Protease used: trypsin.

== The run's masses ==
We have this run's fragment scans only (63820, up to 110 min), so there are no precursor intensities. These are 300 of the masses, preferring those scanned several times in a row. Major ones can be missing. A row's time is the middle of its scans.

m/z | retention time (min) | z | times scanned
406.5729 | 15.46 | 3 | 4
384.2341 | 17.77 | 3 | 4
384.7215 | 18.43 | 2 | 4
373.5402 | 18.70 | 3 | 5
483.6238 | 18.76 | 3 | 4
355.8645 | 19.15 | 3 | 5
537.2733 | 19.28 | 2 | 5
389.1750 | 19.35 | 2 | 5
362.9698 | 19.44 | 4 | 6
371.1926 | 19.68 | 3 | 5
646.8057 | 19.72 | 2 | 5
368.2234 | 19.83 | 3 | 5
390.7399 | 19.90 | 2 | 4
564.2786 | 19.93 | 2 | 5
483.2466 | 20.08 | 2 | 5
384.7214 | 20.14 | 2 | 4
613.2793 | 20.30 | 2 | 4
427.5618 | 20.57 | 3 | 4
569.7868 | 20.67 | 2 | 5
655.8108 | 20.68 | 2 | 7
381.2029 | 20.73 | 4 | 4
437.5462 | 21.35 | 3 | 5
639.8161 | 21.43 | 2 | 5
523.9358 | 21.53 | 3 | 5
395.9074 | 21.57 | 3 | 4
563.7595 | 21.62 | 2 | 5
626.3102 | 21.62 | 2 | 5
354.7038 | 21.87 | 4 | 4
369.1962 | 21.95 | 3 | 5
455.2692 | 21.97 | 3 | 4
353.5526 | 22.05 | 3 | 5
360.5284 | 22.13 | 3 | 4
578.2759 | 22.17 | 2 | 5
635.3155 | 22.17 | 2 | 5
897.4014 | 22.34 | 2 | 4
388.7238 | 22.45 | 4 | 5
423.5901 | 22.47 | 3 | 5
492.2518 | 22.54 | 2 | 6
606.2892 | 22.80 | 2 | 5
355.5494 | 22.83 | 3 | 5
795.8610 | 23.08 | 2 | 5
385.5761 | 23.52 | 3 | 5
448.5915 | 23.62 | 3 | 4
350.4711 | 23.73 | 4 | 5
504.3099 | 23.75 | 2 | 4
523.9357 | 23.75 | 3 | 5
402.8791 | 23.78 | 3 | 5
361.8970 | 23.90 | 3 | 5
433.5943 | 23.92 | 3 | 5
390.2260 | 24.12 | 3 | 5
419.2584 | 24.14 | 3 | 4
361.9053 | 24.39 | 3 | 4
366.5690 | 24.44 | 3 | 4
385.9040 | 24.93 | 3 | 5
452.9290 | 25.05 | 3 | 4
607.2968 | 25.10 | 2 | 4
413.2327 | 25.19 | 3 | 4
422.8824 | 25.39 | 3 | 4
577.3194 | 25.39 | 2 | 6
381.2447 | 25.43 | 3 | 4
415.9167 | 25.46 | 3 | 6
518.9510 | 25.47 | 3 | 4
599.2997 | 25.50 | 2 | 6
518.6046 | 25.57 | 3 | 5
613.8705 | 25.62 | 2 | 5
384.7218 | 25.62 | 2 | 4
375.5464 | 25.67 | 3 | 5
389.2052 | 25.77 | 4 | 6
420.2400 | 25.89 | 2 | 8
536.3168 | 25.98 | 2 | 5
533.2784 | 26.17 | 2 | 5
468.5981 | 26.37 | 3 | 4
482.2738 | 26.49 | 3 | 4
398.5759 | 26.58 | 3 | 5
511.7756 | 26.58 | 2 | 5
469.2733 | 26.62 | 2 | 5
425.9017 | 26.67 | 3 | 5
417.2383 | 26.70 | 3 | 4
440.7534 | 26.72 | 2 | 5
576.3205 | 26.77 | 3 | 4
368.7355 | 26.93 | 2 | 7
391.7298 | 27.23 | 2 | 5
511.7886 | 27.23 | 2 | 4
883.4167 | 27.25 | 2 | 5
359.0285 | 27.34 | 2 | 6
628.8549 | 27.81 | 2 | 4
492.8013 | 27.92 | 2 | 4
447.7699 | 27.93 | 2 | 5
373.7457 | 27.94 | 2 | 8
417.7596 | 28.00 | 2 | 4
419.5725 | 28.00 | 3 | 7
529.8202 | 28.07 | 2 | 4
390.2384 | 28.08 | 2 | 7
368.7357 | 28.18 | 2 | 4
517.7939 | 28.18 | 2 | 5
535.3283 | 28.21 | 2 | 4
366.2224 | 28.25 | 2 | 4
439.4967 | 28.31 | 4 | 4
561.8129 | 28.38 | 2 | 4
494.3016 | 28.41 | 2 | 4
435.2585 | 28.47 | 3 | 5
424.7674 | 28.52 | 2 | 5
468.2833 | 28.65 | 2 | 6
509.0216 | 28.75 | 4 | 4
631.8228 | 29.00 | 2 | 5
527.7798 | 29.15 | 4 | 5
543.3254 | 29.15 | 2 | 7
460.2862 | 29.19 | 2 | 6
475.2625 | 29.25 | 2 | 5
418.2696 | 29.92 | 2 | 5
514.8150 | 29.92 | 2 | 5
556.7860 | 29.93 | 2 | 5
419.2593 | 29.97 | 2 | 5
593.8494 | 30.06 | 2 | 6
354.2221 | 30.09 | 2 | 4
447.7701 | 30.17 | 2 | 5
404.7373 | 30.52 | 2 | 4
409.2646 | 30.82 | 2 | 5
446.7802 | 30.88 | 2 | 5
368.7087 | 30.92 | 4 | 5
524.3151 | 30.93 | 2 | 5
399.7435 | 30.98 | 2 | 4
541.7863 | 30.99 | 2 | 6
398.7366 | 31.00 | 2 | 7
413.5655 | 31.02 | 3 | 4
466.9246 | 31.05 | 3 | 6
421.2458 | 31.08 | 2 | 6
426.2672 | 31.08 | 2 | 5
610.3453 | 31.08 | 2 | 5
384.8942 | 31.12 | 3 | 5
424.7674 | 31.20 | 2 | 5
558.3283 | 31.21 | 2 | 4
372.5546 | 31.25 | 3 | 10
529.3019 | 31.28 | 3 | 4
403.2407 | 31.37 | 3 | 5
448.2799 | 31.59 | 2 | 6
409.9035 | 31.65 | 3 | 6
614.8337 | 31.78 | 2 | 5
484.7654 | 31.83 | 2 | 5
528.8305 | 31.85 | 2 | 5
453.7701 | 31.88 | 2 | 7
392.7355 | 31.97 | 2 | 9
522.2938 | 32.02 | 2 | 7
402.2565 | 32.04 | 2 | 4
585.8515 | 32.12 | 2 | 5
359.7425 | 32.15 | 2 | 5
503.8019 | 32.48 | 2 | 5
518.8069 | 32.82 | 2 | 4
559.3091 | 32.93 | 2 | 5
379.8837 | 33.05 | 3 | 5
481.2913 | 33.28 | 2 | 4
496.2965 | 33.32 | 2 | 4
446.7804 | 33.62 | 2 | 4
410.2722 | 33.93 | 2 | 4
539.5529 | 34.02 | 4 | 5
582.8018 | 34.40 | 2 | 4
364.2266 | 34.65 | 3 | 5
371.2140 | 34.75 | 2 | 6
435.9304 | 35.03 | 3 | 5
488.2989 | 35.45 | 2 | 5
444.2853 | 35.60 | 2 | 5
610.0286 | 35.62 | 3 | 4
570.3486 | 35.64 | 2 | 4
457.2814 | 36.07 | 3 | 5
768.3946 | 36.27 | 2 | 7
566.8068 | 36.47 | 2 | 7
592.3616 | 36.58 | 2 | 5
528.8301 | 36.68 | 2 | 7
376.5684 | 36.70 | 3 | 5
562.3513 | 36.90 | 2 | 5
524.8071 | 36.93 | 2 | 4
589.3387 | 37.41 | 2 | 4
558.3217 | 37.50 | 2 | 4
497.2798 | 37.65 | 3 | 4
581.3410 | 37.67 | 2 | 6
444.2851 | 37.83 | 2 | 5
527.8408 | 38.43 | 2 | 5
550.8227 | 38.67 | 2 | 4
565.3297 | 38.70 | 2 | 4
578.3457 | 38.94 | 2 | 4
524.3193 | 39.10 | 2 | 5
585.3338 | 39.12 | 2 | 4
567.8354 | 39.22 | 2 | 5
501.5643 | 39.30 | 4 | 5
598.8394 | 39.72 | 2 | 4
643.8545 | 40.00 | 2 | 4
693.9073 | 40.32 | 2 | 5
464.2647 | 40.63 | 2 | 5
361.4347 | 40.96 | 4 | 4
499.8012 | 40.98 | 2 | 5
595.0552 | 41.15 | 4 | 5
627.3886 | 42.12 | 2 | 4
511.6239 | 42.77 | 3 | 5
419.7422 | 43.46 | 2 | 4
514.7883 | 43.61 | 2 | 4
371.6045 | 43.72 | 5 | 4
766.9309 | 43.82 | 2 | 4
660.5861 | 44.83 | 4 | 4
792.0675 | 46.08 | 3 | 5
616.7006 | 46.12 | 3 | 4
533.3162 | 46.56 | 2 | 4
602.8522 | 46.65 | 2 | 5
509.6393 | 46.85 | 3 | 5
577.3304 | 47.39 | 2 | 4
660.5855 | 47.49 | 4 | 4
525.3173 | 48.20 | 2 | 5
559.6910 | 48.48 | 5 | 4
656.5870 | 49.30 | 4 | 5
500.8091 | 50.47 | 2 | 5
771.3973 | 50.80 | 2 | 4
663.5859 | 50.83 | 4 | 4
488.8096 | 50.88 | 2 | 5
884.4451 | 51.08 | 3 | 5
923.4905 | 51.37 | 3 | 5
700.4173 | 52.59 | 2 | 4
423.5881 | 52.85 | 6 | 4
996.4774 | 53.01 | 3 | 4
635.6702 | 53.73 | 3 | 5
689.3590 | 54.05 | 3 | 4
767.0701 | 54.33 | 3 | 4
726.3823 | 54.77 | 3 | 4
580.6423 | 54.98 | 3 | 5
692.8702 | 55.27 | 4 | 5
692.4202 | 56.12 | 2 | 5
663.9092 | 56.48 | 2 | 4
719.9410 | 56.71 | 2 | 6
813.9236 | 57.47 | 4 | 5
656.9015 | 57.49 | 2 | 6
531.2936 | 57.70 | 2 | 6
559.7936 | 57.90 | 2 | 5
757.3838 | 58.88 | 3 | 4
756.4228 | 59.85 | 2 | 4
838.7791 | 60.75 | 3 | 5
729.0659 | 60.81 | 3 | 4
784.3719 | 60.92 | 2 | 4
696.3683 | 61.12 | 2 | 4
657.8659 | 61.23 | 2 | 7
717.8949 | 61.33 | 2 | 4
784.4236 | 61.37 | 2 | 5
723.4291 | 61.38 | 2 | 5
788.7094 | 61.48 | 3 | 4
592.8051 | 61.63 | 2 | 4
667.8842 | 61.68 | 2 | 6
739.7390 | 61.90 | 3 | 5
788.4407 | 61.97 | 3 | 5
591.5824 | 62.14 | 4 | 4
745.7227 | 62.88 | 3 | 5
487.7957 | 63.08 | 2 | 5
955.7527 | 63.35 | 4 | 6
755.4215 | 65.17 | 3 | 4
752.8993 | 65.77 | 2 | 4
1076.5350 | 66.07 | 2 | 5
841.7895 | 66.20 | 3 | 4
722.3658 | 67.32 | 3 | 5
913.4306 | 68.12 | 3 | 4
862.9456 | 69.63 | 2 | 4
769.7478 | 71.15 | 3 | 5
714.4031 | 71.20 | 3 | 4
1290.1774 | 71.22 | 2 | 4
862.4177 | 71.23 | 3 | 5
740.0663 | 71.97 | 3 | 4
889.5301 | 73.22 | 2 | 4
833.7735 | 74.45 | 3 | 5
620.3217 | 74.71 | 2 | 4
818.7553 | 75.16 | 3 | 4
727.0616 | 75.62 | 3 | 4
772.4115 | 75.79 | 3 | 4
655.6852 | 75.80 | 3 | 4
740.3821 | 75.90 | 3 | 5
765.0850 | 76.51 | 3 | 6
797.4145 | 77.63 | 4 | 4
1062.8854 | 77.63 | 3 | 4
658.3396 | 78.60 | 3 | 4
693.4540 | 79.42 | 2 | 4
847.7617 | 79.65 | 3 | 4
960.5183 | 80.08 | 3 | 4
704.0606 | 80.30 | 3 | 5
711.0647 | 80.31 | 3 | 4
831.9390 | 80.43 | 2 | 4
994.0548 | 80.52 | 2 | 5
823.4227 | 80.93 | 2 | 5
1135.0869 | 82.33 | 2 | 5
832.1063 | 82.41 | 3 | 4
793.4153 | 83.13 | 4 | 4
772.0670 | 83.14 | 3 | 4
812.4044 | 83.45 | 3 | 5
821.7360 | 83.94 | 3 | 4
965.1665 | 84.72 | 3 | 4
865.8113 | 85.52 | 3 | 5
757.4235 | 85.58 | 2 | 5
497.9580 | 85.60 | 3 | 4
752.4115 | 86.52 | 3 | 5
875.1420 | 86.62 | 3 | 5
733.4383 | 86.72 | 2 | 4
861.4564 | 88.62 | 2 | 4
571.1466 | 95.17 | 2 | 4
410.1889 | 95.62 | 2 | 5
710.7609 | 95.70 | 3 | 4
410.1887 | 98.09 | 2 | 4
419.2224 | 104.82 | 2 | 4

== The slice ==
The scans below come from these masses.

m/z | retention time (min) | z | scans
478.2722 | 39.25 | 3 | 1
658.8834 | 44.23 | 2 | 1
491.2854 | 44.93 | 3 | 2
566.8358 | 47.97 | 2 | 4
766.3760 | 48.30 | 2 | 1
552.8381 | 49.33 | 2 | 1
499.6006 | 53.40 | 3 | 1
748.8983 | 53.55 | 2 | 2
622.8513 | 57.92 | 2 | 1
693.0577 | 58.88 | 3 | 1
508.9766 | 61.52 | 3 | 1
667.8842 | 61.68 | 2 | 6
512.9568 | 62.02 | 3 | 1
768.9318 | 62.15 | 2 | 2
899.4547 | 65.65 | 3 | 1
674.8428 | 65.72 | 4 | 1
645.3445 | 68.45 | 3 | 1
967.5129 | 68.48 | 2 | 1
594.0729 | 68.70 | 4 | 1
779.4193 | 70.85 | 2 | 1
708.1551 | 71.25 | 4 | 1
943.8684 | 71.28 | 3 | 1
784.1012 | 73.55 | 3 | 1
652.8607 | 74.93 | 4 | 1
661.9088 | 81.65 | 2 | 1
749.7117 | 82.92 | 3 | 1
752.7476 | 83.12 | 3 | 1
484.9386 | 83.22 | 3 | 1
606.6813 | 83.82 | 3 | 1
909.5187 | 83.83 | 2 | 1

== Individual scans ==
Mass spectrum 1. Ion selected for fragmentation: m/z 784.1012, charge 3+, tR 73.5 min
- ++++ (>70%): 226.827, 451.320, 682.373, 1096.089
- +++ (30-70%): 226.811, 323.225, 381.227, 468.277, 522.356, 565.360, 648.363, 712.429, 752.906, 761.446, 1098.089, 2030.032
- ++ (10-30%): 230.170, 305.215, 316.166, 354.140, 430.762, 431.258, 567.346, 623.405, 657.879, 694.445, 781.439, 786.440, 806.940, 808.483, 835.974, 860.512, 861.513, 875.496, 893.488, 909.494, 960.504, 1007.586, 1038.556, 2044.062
Shortlist:
#1 [TMTpro]-GTNAIVFSYGEVNATAK[TMTpro]: confident, 99%
Explained peaks:
whole tag	305.215
y1	451.320
y2	522.356
y3	623.405
b4	648.363
y4	694.445
b5	761.446
y5	808.483
b6	860.512
b6 M+1	861.513
b7	1007.586

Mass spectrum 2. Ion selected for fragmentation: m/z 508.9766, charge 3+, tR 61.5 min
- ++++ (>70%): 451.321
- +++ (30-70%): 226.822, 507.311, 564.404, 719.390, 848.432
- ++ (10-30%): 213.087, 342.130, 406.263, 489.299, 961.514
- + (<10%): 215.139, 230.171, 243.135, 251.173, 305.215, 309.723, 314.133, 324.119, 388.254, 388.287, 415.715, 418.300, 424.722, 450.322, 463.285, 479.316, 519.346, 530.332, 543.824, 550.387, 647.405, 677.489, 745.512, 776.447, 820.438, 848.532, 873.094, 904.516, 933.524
Shortlist:
#1 [TMTpro]-TTPDELIK[TMTpro]: confident, 99%
Explained peaks:
internal-PD	213.087
internal-EL-CO	215.139
internal-EL	243.135
whole tag	305.215
internal-TPD	314.133
internal-PDE-H2O	324.119
internal-PDE	342.130
b1	406.263
y1	451.321
a2	479.316
b2-H2O	489.299
b2	507.311
y2	564.404
y3	677.489
b4	719.390
a5	820.438
b5	848.432
a6	933.524
b6	961.514

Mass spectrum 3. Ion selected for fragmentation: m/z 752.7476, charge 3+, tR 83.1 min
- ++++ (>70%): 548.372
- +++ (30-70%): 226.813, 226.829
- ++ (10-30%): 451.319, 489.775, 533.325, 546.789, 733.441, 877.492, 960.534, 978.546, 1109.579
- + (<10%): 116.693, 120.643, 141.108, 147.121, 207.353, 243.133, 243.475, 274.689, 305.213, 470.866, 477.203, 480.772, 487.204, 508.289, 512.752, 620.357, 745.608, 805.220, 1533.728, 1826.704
Shortlist:
#1 [TMTpro]-DISLSGTMLEDEIPK[TMTpro]: confident, 99%
Explained peaks:
internal-LE	243.133
y2^2	274.689
whole tag	305.213
y1	451.319
internal-LEDE	487.204
b2	533.325
y2	548.372
b3	620.357
b4	733.441
b6	877.492
b7-H2O	960.534
b7	978.546
b8	1109.579

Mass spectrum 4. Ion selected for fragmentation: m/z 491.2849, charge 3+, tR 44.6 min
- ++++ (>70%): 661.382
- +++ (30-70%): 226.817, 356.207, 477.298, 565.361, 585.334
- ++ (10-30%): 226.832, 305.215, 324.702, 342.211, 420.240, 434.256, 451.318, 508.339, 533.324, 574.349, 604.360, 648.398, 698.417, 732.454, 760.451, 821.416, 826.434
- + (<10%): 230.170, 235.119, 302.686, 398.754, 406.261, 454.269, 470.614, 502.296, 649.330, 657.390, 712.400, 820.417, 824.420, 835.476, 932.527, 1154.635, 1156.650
Shortlist:
#1 [TMTpro]-EVAGVM[Oxidation]GGK[TMTpro]: confident, 99%
Explained peaks:
whole tag	305.215
a1	406.261
b1	434.256
y1	451.318
y2	508.339
b2	533.324
y3	565.361
b3	604.360
y4-CH4SO	648.398
b4	661.382
y4	712.400
a5	732.454
b5	760.451

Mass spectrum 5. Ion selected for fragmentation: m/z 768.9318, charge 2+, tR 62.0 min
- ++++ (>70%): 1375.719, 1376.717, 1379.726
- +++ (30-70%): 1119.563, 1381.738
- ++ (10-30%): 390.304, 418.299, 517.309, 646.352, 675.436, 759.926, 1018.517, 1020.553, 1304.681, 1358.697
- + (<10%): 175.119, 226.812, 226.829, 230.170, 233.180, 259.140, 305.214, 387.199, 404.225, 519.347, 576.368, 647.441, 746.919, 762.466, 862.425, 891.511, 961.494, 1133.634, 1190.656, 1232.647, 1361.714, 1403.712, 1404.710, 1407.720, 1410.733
Shortlist:
#1 [TMTpro]-LTGVSEELGATR: confident, 99%
Explained peaks:
y1	175.119
y2-NH3	259.140
whole tag	305.214
y4-NH3	387.199
a1	390.304
y4	404.225
b1	418.299
y5	517.309
b2	519.347
b3	576.368
y6	646.352
a4	647.441
b4	675.436
precursor-H2O^2	759.926
b5	762.466
y8	862.425
b6	891.511
y9	961.494
y10	1018.517
b7	1020.553
y11	1119.563
b8	1133.634
b9	1190.656

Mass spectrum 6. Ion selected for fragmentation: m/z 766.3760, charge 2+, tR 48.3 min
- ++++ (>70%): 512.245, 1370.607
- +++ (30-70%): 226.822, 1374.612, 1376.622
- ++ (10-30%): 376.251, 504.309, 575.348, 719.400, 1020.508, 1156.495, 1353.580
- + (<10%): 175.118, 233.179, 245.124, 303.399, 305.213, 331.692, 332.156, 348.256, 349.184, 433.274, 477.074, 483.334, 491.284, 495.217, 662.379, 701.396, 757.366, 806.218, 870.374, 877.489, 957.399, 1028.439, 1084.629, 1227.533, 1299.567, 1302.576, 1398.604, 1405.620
Shortlist:
#1 [TMTpro]-AGAASGWDYSSR: confident, 99%
Explained peaks:
y1	175.118
y2-NH3	245.124
whole tag	305.213
y3-NH3	332.156
a1	348.256
y3	349.184
b1	376.251
b2	433.274
y4-NH3	495.217
b3	504.309
y4	512.245
b4	575.348
b5	662.379
b6-H2O	701.396
b6	719.400
precursor-H2O^2	757.366
y7	870.374
y8	957.399
b8	1020.508
y9	1028.439
y11	1156.495

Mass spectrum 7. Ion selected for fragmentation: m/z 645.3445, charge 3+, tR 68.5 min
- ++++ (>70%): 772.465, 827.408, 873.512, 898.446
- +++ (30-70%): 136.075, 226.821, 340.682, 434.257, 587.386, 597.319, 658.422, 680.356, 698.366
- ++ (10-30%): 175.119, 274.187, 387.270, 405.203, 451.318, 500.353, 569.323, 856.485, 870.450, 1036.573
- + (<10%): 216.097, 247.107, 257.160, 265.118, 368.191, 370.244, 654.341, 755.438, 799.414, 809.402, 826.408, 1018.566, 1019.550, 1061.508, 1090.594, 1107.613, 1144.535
Shortlist:
#1 [TMTpro]-EYTEAYTNASLIVR: confident, 99%
Explained peaks:
imm Y	136.075
y1	175.119
internal-TN	216.097
internal-YT-H2O	247.107
y2-NH3	257.160
internal-YT	265.118
y2	274.187
y3-NH3	370.244
y3	387.270
b1	434.257
y4	500.353
a2	569.323
y5	587.386
b2	597.319
y6	658.422
b3-H2O	680.356
b3	698.366
y7-NH3	755.438
y7	772.465
a4	799.414
b4-H2O	809.402
b4	827.408
y8-NH3	856.485
a5	870.450
y8	873.512
b5	898.446
y9-H2O	1018.566
y9-NH3	1019.550
y9	1036.573
b6	1061.508
y10-NH3	1090.594
y10	1107.613
b7-H2O	1144.535

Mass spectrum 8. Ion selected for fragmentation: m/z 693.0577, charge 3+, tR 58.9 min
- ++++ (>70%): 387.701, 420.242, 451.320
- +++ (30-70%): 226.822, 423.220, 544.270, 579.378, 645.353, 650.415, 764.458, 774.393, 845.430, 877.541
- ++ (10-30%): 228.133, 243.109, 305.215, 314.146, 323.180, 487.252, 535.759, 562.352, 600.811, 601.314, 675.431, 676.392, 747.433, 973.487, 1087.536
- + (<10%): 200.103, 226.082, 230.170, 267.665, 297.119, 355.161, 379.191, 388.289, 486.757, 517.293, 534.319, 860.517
Shortlist:
#1 [TMTpro]-DPQEAQNIINAQK[TMTpro]: confident, 99%
Explained peaks:
internal-AQ	200.103
internal-NI	228.133
internal-QN	243.109
whole tag	305.215
internal-AQN	314.146
internal-PQE	355.161
b1	420.242
y1	451.320
b2	517.293
y2-NH3	562.352
y2	579.378
b3	645.353
y3	650.415
y4-NH3	747.433
y4	764.458
b4	774.393
b5	845.430
y5-NH3	860.517
y5	877.541
b6	973.487
b7	1087.536

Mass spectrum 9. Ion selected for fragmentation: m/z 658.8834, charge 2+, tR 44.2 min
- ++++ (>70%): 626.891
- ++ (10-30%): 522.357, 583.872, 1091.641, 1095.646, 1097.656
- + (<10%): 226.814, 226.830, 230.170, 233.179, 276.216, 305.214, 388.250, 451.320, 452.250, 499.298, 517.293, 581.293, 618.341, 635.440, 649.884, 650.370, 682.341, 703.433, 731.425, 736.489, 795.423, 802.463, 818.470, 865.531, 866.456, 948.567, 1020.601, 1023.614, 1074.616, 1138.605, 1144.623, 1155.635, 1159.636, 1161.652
Shortlist:
#1 [TMTpro]-RLEDNLPR: probable, 90%
Explained peaks:
whole tag	305.214
y4	499.298
precursor-H2O^2	649.884
precursor-NH3^2	650.370
b3	703.433
b4	818.470

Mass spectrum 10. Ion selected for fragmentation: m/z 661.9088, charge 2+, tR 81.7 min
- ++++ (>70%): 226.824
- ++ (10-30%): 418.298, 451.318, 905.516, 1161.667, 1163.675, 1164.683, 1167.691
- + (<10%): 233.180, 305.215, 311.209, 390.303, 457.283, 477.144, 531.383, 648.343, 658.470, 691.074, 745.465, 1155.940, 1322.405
Shortlist: unassigned

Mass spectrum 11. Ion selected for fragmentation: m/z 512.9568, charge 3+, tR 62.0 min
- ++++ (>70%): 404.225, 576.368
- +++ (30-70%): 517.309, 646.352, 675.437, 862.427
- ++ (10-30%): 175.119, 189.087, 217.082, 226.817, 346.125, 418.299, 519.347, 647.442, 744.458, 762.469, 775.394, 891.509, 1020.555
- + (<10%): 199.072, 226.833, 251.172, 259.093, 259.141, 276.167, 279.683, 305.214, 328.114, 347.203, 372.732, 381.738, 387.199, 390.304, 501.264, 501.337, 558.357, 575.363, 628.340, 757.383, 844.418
Same neutral mass as scan 5, at another charge and at about the same time. The peaks in common include that scan's b5, b6, b7, y1, y4, y5, y6 and y8.
Shortlist:
#1 [TMTpro]-LTGVSEELGATR: confident, 99%
Explained peaks:
y1	175.119
internal-SE-CO	189.087
internal-SE-H2O	199.072
internal-SE	217.082
internal-EE	259.093
y2-NH3	259.141
y2	276.167
whole tag	305.214
internal-SEE-H2O	328.114
internal-SEE	346.125
y3	347.203
y4-NH3	387.199
a1	390.304
y4	404.225
b1	418.299
b2-H2O	501.337
y5	517.309
b2	519.347
b3-H2O	558.357
b3	576.368
y6-H2O	628.340
y6	646.352
a4	647.442
b4	675.437
b5-H2O	744.458
y7-H2O	757.383
b5	762.469
y7	775.394
y8-H2O	844.418
y8	862.427
b6	891.509
b7	1020.555

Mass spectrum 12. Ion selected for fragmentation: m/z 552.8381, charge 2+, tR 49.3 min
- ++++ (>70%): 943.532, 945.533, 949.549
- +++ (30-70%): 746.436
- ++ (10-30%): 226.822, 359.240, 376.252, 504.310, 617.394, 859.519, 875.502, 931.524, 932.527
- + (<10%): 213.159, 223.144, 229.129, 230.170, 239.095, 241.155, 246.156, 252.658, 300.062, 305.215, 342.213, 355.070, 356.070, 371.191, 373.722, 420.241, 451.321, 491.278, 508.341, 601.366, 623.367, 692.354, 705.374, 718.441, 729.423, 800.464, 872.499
Shortlist:
#1 [TMTpro]-AQLEIAR: confident, 98%
Explained peaks:
y2-NH3	229.129
y2	246.156
whole tag	305.215
y3-NH3	342.213
y3	359.240
internal-QLE	371.191
b1	376.252
b2	504.310
y5	601.366
b3	617.394
a4	718.441
y6	729.423
b4	746.436
b5	859.519

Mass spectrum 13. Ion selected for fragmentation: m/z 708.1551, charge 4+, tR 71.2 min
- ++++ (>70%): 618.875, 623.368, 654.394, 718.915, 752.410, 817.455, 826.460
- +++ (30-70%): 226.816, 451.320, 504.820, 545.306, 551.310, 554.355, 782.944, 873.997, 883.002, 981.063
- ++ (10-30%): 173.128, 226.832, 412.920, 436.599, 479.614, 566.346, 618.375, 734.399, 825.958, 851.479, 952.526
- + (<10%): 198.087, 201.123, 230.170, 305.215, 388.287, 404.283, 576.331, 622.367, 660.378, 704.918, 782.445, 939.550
Shortlist:
#1 [TMTpro]-VGDK[TMTpro]VEAEQSLITVEGDK[TMTpro]: confident, 99%
Explained peaks:
internal-SL-CO	173.128
internal-SL	201.123
whole tag	305.215
b1	404.283
y1	451.320
b4^2	504.820
b5^2	554.355
y2	566.346
b3	576.331
b6^2	618.875
y3	623.368
b7^2	654.394
b8^2	718.915
y4-H2O	734.399
y4	752.410
b9^2	782.944
b10-H2O^2	817.455
b10^2	826.460
y5	851.479
b11-H2O^2	873.997
b11^2	883.002
b12^2	939.550
y6	952.526
b13-H2O^2	981.063

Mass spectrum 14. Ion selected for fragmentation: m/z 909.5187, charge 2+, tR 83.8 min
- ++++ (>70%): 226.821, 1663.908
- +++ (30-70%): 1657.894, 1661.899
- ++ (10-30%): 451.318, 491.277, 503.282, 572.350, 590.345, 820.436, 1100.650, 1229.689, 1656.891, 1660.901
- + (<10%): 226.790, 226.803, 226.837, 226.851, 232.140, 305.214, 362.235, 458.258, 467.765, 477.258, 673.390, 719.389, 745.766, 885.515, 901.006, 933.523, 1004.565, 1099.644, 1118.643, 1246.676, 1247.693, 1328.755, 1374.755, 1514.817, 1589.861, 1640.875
Shortlist:
#1 [TMTpro]-GEVETIALEQLVGR: confident, 99%
Explained peaks:
y2	232.140
whole tag	305.214
b1	362.235
b2	491.277
y5	572.350
b3	590.345
b4	719.389
b5	820.436
y8	885.515
precursor-NH3^2	901.006
b6	933.523
b7	1004.565
y10	1099.644
y10 M+1	1100.650
b9	1246.676

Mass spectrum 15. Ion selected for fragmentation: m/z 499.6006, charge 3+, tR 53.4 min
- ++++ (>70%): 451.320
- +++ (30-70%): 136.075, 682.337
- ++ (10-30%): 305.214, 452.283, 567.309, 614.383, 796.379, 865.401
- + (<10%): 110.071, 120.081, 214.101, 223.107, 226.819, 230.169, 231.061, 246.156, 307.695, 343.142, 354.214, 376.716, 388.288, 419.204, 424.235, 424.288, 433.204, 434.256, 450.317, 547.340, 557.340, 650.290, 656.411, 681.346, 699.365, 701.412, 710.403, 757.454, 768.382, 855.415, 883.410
Shortlist:
#1 [TMTpro]-FDDNSYK[TMTpro]: confident, 99%
Explained peaks:
imm F	120.081
imm Y	136.075
internal-DD	231.061
whole tag	305.214
y2^2	307.695
a1	424.288
y1	451.320
b1	452.283
b2	567.309
y2	614.383
b3	682.337
y3	701.412
a4	768.382
b4	796.379
a5	855.415
b5-H2O	865.401
b5	883.410

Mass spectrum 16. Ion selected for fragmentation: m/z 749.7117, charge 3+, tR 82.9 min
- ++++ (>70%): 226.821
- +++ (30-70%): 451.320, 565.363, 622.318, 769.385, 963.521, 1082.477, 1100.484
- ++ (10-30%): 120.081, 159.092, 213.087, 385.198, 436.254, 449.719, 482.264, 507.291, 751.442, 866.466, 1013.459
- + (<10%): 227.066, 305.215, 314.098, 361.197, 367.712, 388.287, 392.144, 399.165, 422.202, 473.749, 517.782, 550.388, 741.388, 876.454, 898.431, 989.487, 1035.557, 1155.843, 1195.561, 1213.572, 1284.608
Shortlist:
#1 [TMTpro]-MADFEDSLAPDWNK[TMTpro]: confident, 99%
Explained peaks:
imm F	120.081
imm W	159.092
internal-PD	213.087
whole tag	305.215
y3-NH3^2	367.712
internal-DFE	392.144
internal-PDW	399.165
b1	436.254
y1	451.320
y5-NH3^2	473.749
y5^2	482.264
b2	507.291
y6^2	517.782
y2	565.363
b3	622.318
a4	741.388
y3	751.442
b4	769.385
y4	866.466
b5	898.431
y5	963.521
b6	1013.459
b7-H2O	1082.477
b7	1100.484
b8-H2O	1195.561
b8	1213.572
b9	1284.608

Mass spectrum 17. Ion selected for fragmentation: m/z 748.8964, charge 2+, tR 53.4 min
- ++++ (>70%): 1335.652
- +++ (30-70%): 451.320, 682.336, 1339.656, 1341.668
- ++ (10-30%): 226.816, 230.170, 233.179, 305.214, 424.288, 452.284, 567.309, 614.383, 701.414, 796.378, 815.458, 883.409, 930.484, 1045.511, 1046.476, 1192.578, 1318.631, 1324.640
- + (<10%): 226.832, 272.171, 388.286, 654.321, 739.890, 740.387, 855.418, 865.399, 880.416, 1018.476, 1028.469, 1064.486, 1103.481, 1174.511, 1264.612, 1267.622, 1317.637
The same neutral mass as scan 15, in a different charge state and at about the same time. Recurring here: that scan's b1, b2, b3, b4, b5, y1, y2 and y3.
Shortlist:
#1 [TMTpro]-FDDNSYK[TMTpro]: confident, 99%
Explained peaks:
whole tag	305.214
a1	424.288
y1	451.320
b1	452.284
b2	567.309
y2	614.383
b3	682.336
y3	701.414
precursor-H2O^2	739.890
precursor-NH3^2	740.387
b4	796.378
y4	815.458
a5	855.418
b5-H2O	865.399
b5	883.409
y5	930.484
a6	1018.476
b6-H2O	1028.469
y6	1045.511
b6	1046.476

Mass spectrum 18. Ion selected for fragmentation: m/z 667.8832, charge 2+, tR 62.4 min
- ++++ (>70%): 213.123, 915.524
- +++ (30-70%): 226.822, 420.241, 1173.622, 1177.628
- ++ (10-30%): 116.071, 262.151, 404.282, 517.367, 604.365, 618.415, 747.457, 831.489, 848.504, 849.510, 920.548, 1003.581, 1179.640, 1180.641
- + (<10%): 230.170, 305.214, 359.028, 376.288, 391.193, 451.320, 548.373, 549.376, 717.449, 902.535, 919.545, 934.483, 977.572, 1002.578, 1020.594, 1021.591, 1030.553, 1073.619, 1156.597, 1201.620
Shortlist:
#1 [TMTpro]-N[Deamidated]LALNIESR: probable, 90%
Explained peaks:
y2	262.151
whole tag	305.214
y3	391.193
b1	420.241
b3	604.365
b4	717.449
b5	831.489
y8	915.524
b7	1073.619

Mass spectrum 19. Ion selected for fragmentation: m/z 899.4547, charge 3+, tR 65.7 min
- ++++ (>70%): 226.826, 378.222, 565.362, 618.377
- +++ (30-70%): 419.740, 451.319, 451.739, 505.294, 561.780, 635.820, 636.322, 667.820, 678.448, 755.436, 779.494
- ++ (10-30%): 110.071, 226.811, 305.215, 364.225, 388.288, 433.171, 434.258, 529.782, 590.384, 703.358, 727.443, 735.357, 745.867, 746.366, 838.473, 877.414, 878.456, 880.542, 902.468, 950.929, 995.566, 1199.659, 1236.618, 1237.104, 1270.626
Shortlist:
#1 [TMTpro]-EAIHM[Oxidation]YGPDYGFDTTINK[TMTpro]: confident, 99%
Explained peaks:
imm H	110.071
whole tag	305.215
b4^2	378.222
internal-YGPD	433.171
b1	434.258
y1	451.319
b5^2	451.739
b2	505.294
b7^2	561.780
y2	565.362
a3	590.384
b3	618.377
b9^2	667.820
y3	678.448
a4	727.443
b4	755.436
y4	779.494
b5-CH4SO	838.473
y5	880.542
b5	902.468
y6	995.566
y8	1199.659

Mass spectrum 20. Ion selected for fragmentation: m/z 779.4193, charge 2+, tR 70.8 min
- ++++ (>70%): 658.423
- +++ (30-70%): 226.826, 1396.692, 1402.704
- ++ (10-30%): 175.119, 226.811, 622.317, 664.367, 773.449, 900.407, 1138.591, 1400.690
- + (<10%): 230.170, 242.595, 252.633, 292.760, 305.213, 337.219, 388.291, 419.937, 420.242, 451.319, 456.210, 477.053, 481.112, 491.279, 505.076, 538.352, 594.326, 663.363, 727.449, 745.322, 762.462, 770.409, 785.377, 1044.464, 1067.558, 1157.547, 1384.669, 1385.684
Shortlist:
#1 [TMTpro]-DAMYN[Deamidated]GSLLIR: confident, 99%
Explained peaks:
y1	175.119
whole tag	305.213
b1	420.242
b2	491.279
a3	594.326
b3	622.317
y6	658.423
precursor-H2O^2	770.409
y7	773.449
b4	785.377
b5	900.407
b7	1044.464
y9	1067.558
y10	1138.591
b8	1157.547

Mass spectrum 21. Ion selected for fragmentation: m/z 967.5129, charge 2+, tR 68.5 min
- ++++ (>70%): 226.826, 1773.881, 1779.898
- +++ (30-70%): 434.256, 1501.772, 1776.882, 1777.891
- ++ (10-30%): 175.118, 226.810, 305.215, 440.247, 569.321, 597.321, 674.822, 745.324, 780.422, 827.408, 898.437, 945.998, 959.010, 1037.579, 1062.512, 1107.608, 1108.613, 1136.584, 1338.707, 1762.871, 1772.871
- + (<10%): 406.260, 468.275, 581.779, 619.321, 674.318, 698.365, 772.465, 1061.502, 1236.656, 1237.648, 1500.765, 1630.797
The same neutral mass as scan 7, in a different charge state and at about the same time. Shared peaks include that scan's b2, b3, b4, b5, b6, y1, y7 and y10.
Shortlist:
#1 [TMTpro]-EYTEAYTNASLIVR: confident, 99%
Explained peaks:
y1	175.118
whole tag	305.215
a1	406.260
b1	434.256
a2	569.321
b2	597.321
b3	698.365
y7	772.465
b4	827.408
b5	898.437
b6	1061.502
b6 M+1	1062.512
y10	1107.608
y11	1236.656
y13	1500.765

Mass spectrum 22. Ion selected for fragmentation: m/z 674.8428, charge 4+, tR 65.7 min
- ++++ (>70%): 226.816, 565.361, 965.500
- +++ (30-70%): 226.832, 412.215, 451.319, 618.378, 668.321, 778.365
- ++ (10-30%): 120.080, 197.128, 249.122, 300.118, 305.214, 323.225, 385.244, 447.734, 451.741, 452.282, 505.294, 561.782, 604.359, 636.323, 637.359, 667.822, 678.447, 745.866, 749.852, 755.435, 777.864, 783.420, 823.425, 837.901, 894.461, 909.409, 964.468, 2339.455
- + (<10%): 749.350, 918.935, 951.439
The same neutral mass as scan 19, in a different charge state and at about the same time. The peaks in common include scan 19's b3, b4, b5^2, b7^2, b9^2, y1, y2 and y3.
Shortlist:
#1 [TMTpro]-EAIHM[Oxidation]YGPDYGFDTTINK[TMTpro]: confident, 99%
Explained peaks:
imm F	120.080
whole tag	305.214
y1	451.319
b5^2	451.741
b2	505.294
b7^2	561.782
y2	565.361
b3	618.378
b9^2	667.822
y3	678.447
b10^2	749.350
b10^2 M+1	749.852
b4	755.435
b11^2	777.864

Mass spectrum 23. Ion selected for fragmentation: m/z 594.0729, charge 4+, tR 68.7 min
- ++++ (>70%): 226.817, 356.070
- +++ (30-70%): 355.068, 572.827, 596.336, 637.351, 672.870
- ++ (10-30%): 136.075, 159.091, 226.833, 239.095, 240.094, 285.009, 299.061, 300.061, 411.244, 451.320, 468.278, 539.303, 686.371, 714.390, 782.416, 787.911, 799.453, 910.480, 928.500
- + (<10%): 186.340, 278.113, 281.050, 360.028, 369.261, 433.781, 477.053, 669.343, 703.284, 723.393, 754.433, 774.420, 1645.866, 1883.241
Shortlist:
#1 [TMTpro]-K[TMTpro]EYDEATELFQHVR: confident, 99%
Explained peaks:
imm Y	136.075
b1^2	369.261
y3	411.244
b2^2	433.781
y4	539.303
b4^2	572.827
b5^2	637.351
y5-NH3	669.343
b6^2	672.870
y5	686.371
b7-H2O^2	714.390
b7^2	723.393
b8^2	787.911
y6	799.453
y7-H2O	910.480
y7	928.500

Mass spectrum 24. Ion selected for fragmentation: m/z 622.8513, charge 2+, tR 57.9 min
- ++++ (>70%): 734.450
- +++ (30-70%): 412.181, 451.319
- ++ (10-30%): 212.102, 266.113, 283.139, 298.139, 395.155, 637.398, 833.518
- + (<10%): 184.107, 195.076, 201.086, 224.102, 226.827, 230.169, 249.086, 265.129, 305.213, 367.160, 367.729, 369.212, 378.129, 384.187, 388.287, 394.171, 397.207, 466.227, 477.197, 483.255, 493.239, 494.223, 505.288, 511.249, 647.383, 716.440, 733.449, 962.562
Shortlist:
#1 NPAEVPWK[TMTpro]: confident, 99%
Explained peaks:
a2	184.107
b2-NH3	195.076
internal-AE	201.086
b2	212.102
b3-H2O	265.129
b3-NH3	266.113
b3	283.139
internal-PAE	298.139
whole tag	305.213
a4	384.187
b4-H2O	394.171
b4-NH3	395.155
internal-PAEV	397.207
b4	412.181
y1	451.319
a5	483.255
b5-H2O	493.239
b5-NH3	494.223
b5	511.249
y2	637.398
y3-H2O	716.440
y3	734.450
y4	833.518
y5	962.562

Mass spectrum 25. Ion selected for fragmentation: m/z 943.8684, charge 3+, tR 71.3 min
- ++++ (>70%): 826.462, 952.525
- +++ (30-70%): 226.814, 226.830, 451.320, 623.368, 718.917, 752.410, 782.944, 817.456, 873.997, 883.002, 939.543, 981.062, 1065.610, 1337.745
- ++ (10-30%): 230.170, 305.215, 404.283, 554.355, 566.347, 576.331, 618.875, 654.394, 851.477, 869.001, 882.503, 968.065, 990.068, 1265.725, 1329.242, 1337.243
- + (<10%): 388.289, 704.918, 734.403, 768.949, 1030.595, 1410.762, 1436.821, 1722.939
The same neutral mass as scan 13, in a different charge state and at about the same time. The peaks in common include scan 13's b11^2, b12^2, y1, y2, y3, y4, y5 and y6.
Shortlist:
#1 [TMTpro]-VGDK[TMTpro]VEAEQSLITVEGDK[TMTpro]: confident, 99%
Explained peaks:
whole tag	305.215
b1	404.283
y1	451.320
b5^2	554.355
y2	566.347
b3	576.331
b6^2	618.875
y3	623.368
b7^2	654.394
b8^2	718.917
y4-H2O	734.403
y4	752.410
b9^2	782.944
b10-H2O^2	817.456
b10^2	826.462
y5	851.477
b11-H2O^2	873.997
b11^2	883.002
b12^2	939.543
y6	952.525
b13-H2O^2	981.062
b13^2	990.068
b14-H2O^2	1030.595
y7	1065.610
y9	1265.725
b8	1436.821

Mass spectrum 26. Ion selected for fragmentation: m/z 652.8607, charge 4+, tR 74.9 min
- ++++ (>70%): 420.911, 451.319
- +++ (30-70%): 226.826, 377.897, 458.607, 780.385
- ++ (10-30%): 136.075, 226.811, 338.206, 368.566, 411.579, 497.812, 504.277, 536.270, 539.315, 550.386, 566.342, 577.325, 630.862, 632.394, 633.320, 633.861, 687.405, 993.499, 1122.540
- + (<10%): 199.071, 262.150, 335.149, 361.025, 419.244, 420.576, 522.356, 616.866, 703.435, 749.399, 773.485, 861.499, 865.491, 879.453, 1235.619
Shortlist:
#1 [TMTpro]-K[TMTpro]QEHELIENVFELESR: confident, 99%
Explained peaks:
y2	262.150
b4^3	377.897
b5^3	420.911
b6^3	458.607
b3^2	497.812
y4	504.277
b8^3	539.315
b4^2	566.342
b9^3	577.325
b5^2	630.862
y5	633.320
b6^2	687.405
y6	780.385
b9^2	865.491
y7	879.453
y8	993.499
y9	1122.540
y10	1235.619

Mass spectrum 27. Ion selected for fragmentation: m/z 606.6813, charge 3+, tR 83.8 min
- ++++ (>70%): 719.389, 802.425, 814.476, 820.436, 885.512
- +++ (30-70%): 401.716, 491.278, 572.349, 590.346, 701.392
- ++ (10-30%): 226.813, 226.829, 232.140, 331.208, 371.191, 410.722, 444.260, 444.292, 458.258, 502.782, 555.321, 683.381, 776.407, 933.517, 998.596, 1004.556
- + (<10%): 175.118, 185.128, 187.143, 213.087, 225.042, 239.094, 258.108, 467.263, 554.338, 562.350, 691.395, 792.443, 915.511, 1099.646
The same neutral mass as scan 14, at another charge and at about the same time. Shared peaks include that scan's b4, b5, b6, b7, y2, y5, y8 and y10.
Shortlist:
#1 [TMTpro]-GEVETIALEQLVGR: confident, 99%
Explained peaks:
y1	175.118
internal-IA	185.128
y2	232.140
internal-EQ	258.108
y3	331.208
internal-LEQ	371.191
y4	444.292
b2	491.278
y5-NH3	555.321
a3	562.350
y5	572.349
b3	590.346
y6-H2O	683.381
a4	691.395
y6	701.392
b4	719.389
a5	792.443
b5-H2O	802.425
y7	814.476
b5	820.436
y8	885.512
b6-H2O	915.511
b6	933.517
y9	998.596
b7	1004.556
y10	1099.646

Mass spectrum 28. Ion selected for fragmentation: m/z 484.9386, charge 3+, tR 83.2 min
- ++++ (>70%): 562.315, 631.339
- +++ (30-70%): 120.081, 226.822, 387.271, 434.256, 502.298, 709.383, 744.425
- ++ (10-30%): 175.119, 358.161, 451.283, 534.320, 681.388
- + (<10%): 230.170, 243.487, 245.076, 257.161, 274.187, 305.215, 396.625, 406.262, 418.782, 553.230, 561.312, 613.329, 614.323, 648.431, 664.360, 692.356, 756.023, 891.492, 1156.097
Shortlist:
#1 [TMTpro]-EQFLEDLVR: confident, 99%
Explained peaks:
imm F	120.081
y1	175.119
internal-ED	245.076
y2-NH3	257.161
y2	274.187
whole tag	305.215
internal-LED	358.161
y3	387.271
a1	406.262
b1	434.256
y4	502.298
a2	534.320
b2	562.315
y5-H2O	613.329
y5	631.339
a3	681.388
b3-NH3	692.356
b3	709.383
y6	744.425
y7	891.492

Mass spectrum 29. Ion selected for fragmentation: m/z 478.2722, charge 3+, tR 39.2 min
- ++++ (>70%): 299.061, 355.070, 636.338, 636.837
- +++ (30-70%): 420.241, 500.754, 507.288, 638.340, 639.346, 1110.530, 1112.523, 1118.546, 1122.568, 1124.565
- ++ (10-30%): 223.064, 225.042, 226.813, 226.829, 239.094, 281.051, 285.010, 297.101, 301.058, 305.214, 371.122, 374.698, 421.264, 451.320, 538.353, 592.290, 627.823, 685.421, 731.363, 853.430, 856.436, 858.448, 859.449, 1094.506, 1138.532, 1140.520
Shortlist:
#1 [TMTpro]-DGDRFSK[TMTpro]: confident, 99%
Explained peaks:
whole tag	305.214
b4^2	374.698
b1	420.241
y4^2	421.264
y1	451.320
y6^2	507.288
y2	538.353
b3	592.290
y3	685.421
b4-NH3	731.363

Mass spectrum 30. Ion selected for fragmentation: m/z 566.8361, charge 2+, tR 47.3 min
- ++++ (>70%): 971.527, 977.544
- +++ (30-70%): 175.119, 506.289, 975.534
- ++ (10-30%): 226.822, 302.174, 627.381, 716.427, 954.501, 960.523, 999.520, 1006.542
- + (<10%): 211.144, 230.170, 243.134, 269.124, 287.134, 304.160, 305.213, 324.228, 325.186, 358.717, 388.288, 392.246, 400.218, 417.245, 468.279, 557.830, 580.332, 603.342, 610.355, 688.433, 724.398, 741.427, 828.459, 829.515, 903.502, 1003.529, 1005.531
Shortlist:
#1 [TMTpro]-SNPLIER: confident, 99%
Explained peaks:
y1	175.119
y2-NH3	287.134
y2	304.160
whole tag	305.213
internal-PLI	324.228
internal-NPL	325.186
b1	392.246
y3-NH3	400.218
y3	417.245
b2	506.289
precursor-H2O^2	557.830
b3	603.342
y5-NH3	610.355
y5	627.381
a4	688.433
b4	716.427
y6-NH3	724.398
y6	741.427
b5	829.515

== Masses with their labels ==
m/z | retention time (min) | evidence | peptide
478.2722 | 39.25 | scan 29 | [TMTpro]-DGDRFSK[TMTpro]
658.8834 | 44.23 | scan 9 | [TMTpro]-RLEDNLPR
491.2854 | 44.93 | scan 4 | [TMTpro]-EVAGVM[Oxidation]GGK[TMTpro]
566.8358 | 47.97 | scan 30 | [TMTpro]-SNPLIER
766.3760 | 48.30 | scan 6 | [TMTpro]-AGAASGWDYSSR
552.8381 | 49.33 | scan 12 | [TMTpro]-AQLEIAR
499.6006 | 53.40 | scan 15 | [TMTpro]-FDDNSYK[TMTpro]
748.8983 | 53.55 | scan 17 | [TMTpro]-FDDNSYK[TMTpro]
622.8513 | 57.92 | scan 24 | NPAEVPWK[TMTpro]
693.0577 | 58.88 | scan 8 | [TMTpro]-DPQEAQNIINAQK[TMTpro]
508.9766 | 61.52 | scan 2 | [TMTpro]-TTPDELIK[TMTpro]
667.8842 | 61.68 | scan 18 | [TMTpro]-N[Deamidated]LALNIESR
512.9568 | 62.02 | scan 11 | [TMTpro]-LTGVSEELGATR
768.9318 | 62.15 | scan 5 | [TMTpro]-LTGVSEELGATR
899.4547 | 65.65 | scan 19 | [TMTpro]-EAIHM[Oxidation]YGPDYGFDTTINK[TMTpro]
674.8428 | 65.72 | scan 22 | [TMTpro]-EAIHM[Oxidation]YGPDYGFDTTINK[TMTpro]
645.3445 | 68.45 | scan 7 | [TMTpro]-EYTEAYTNASLIVR
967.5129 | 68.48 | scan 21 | [TMTpro]-EYTEAYTNASLIVR
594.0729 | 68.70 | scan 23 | [TMTpro]-K[TMTpro]EYDEATELFQHVR
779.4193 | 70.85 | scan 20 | [TMTpro]-DAMYN[Deamidated]GSLLIR
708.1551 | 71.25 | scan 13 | [TMTpro]-VGDK[TMTpro]VEAEQSLITVEGDK[TMTpro]
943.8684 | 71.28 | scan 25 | [TMTpro]-VGDK[TMTpro]VEAEQSLITVEGDK[TMTpro]
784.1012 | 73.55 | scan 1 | [TMTpro]-GTNAIVFSYGEVNATAK[TMTpro]
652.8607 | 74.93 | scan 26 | [TMTpro]-K[TMTpro]QEHELIENVFELESR
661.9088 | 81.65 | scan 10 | not assigned
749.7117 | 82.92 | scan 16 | [TMTpro]-MADFEDSLAPDWNK[TMTpro]
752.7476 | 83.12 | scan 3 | [TMTpro]-DISLSGTMLEDEIPK[TMTpro]
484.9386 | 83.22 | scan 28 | [TMTpro]-EQFLEDLVR
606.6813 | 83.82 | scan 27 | [TMTpro]-GEVETIALEQLVGR
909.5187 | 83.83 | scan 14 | [TMTpro]-GEVETIALEQLVGR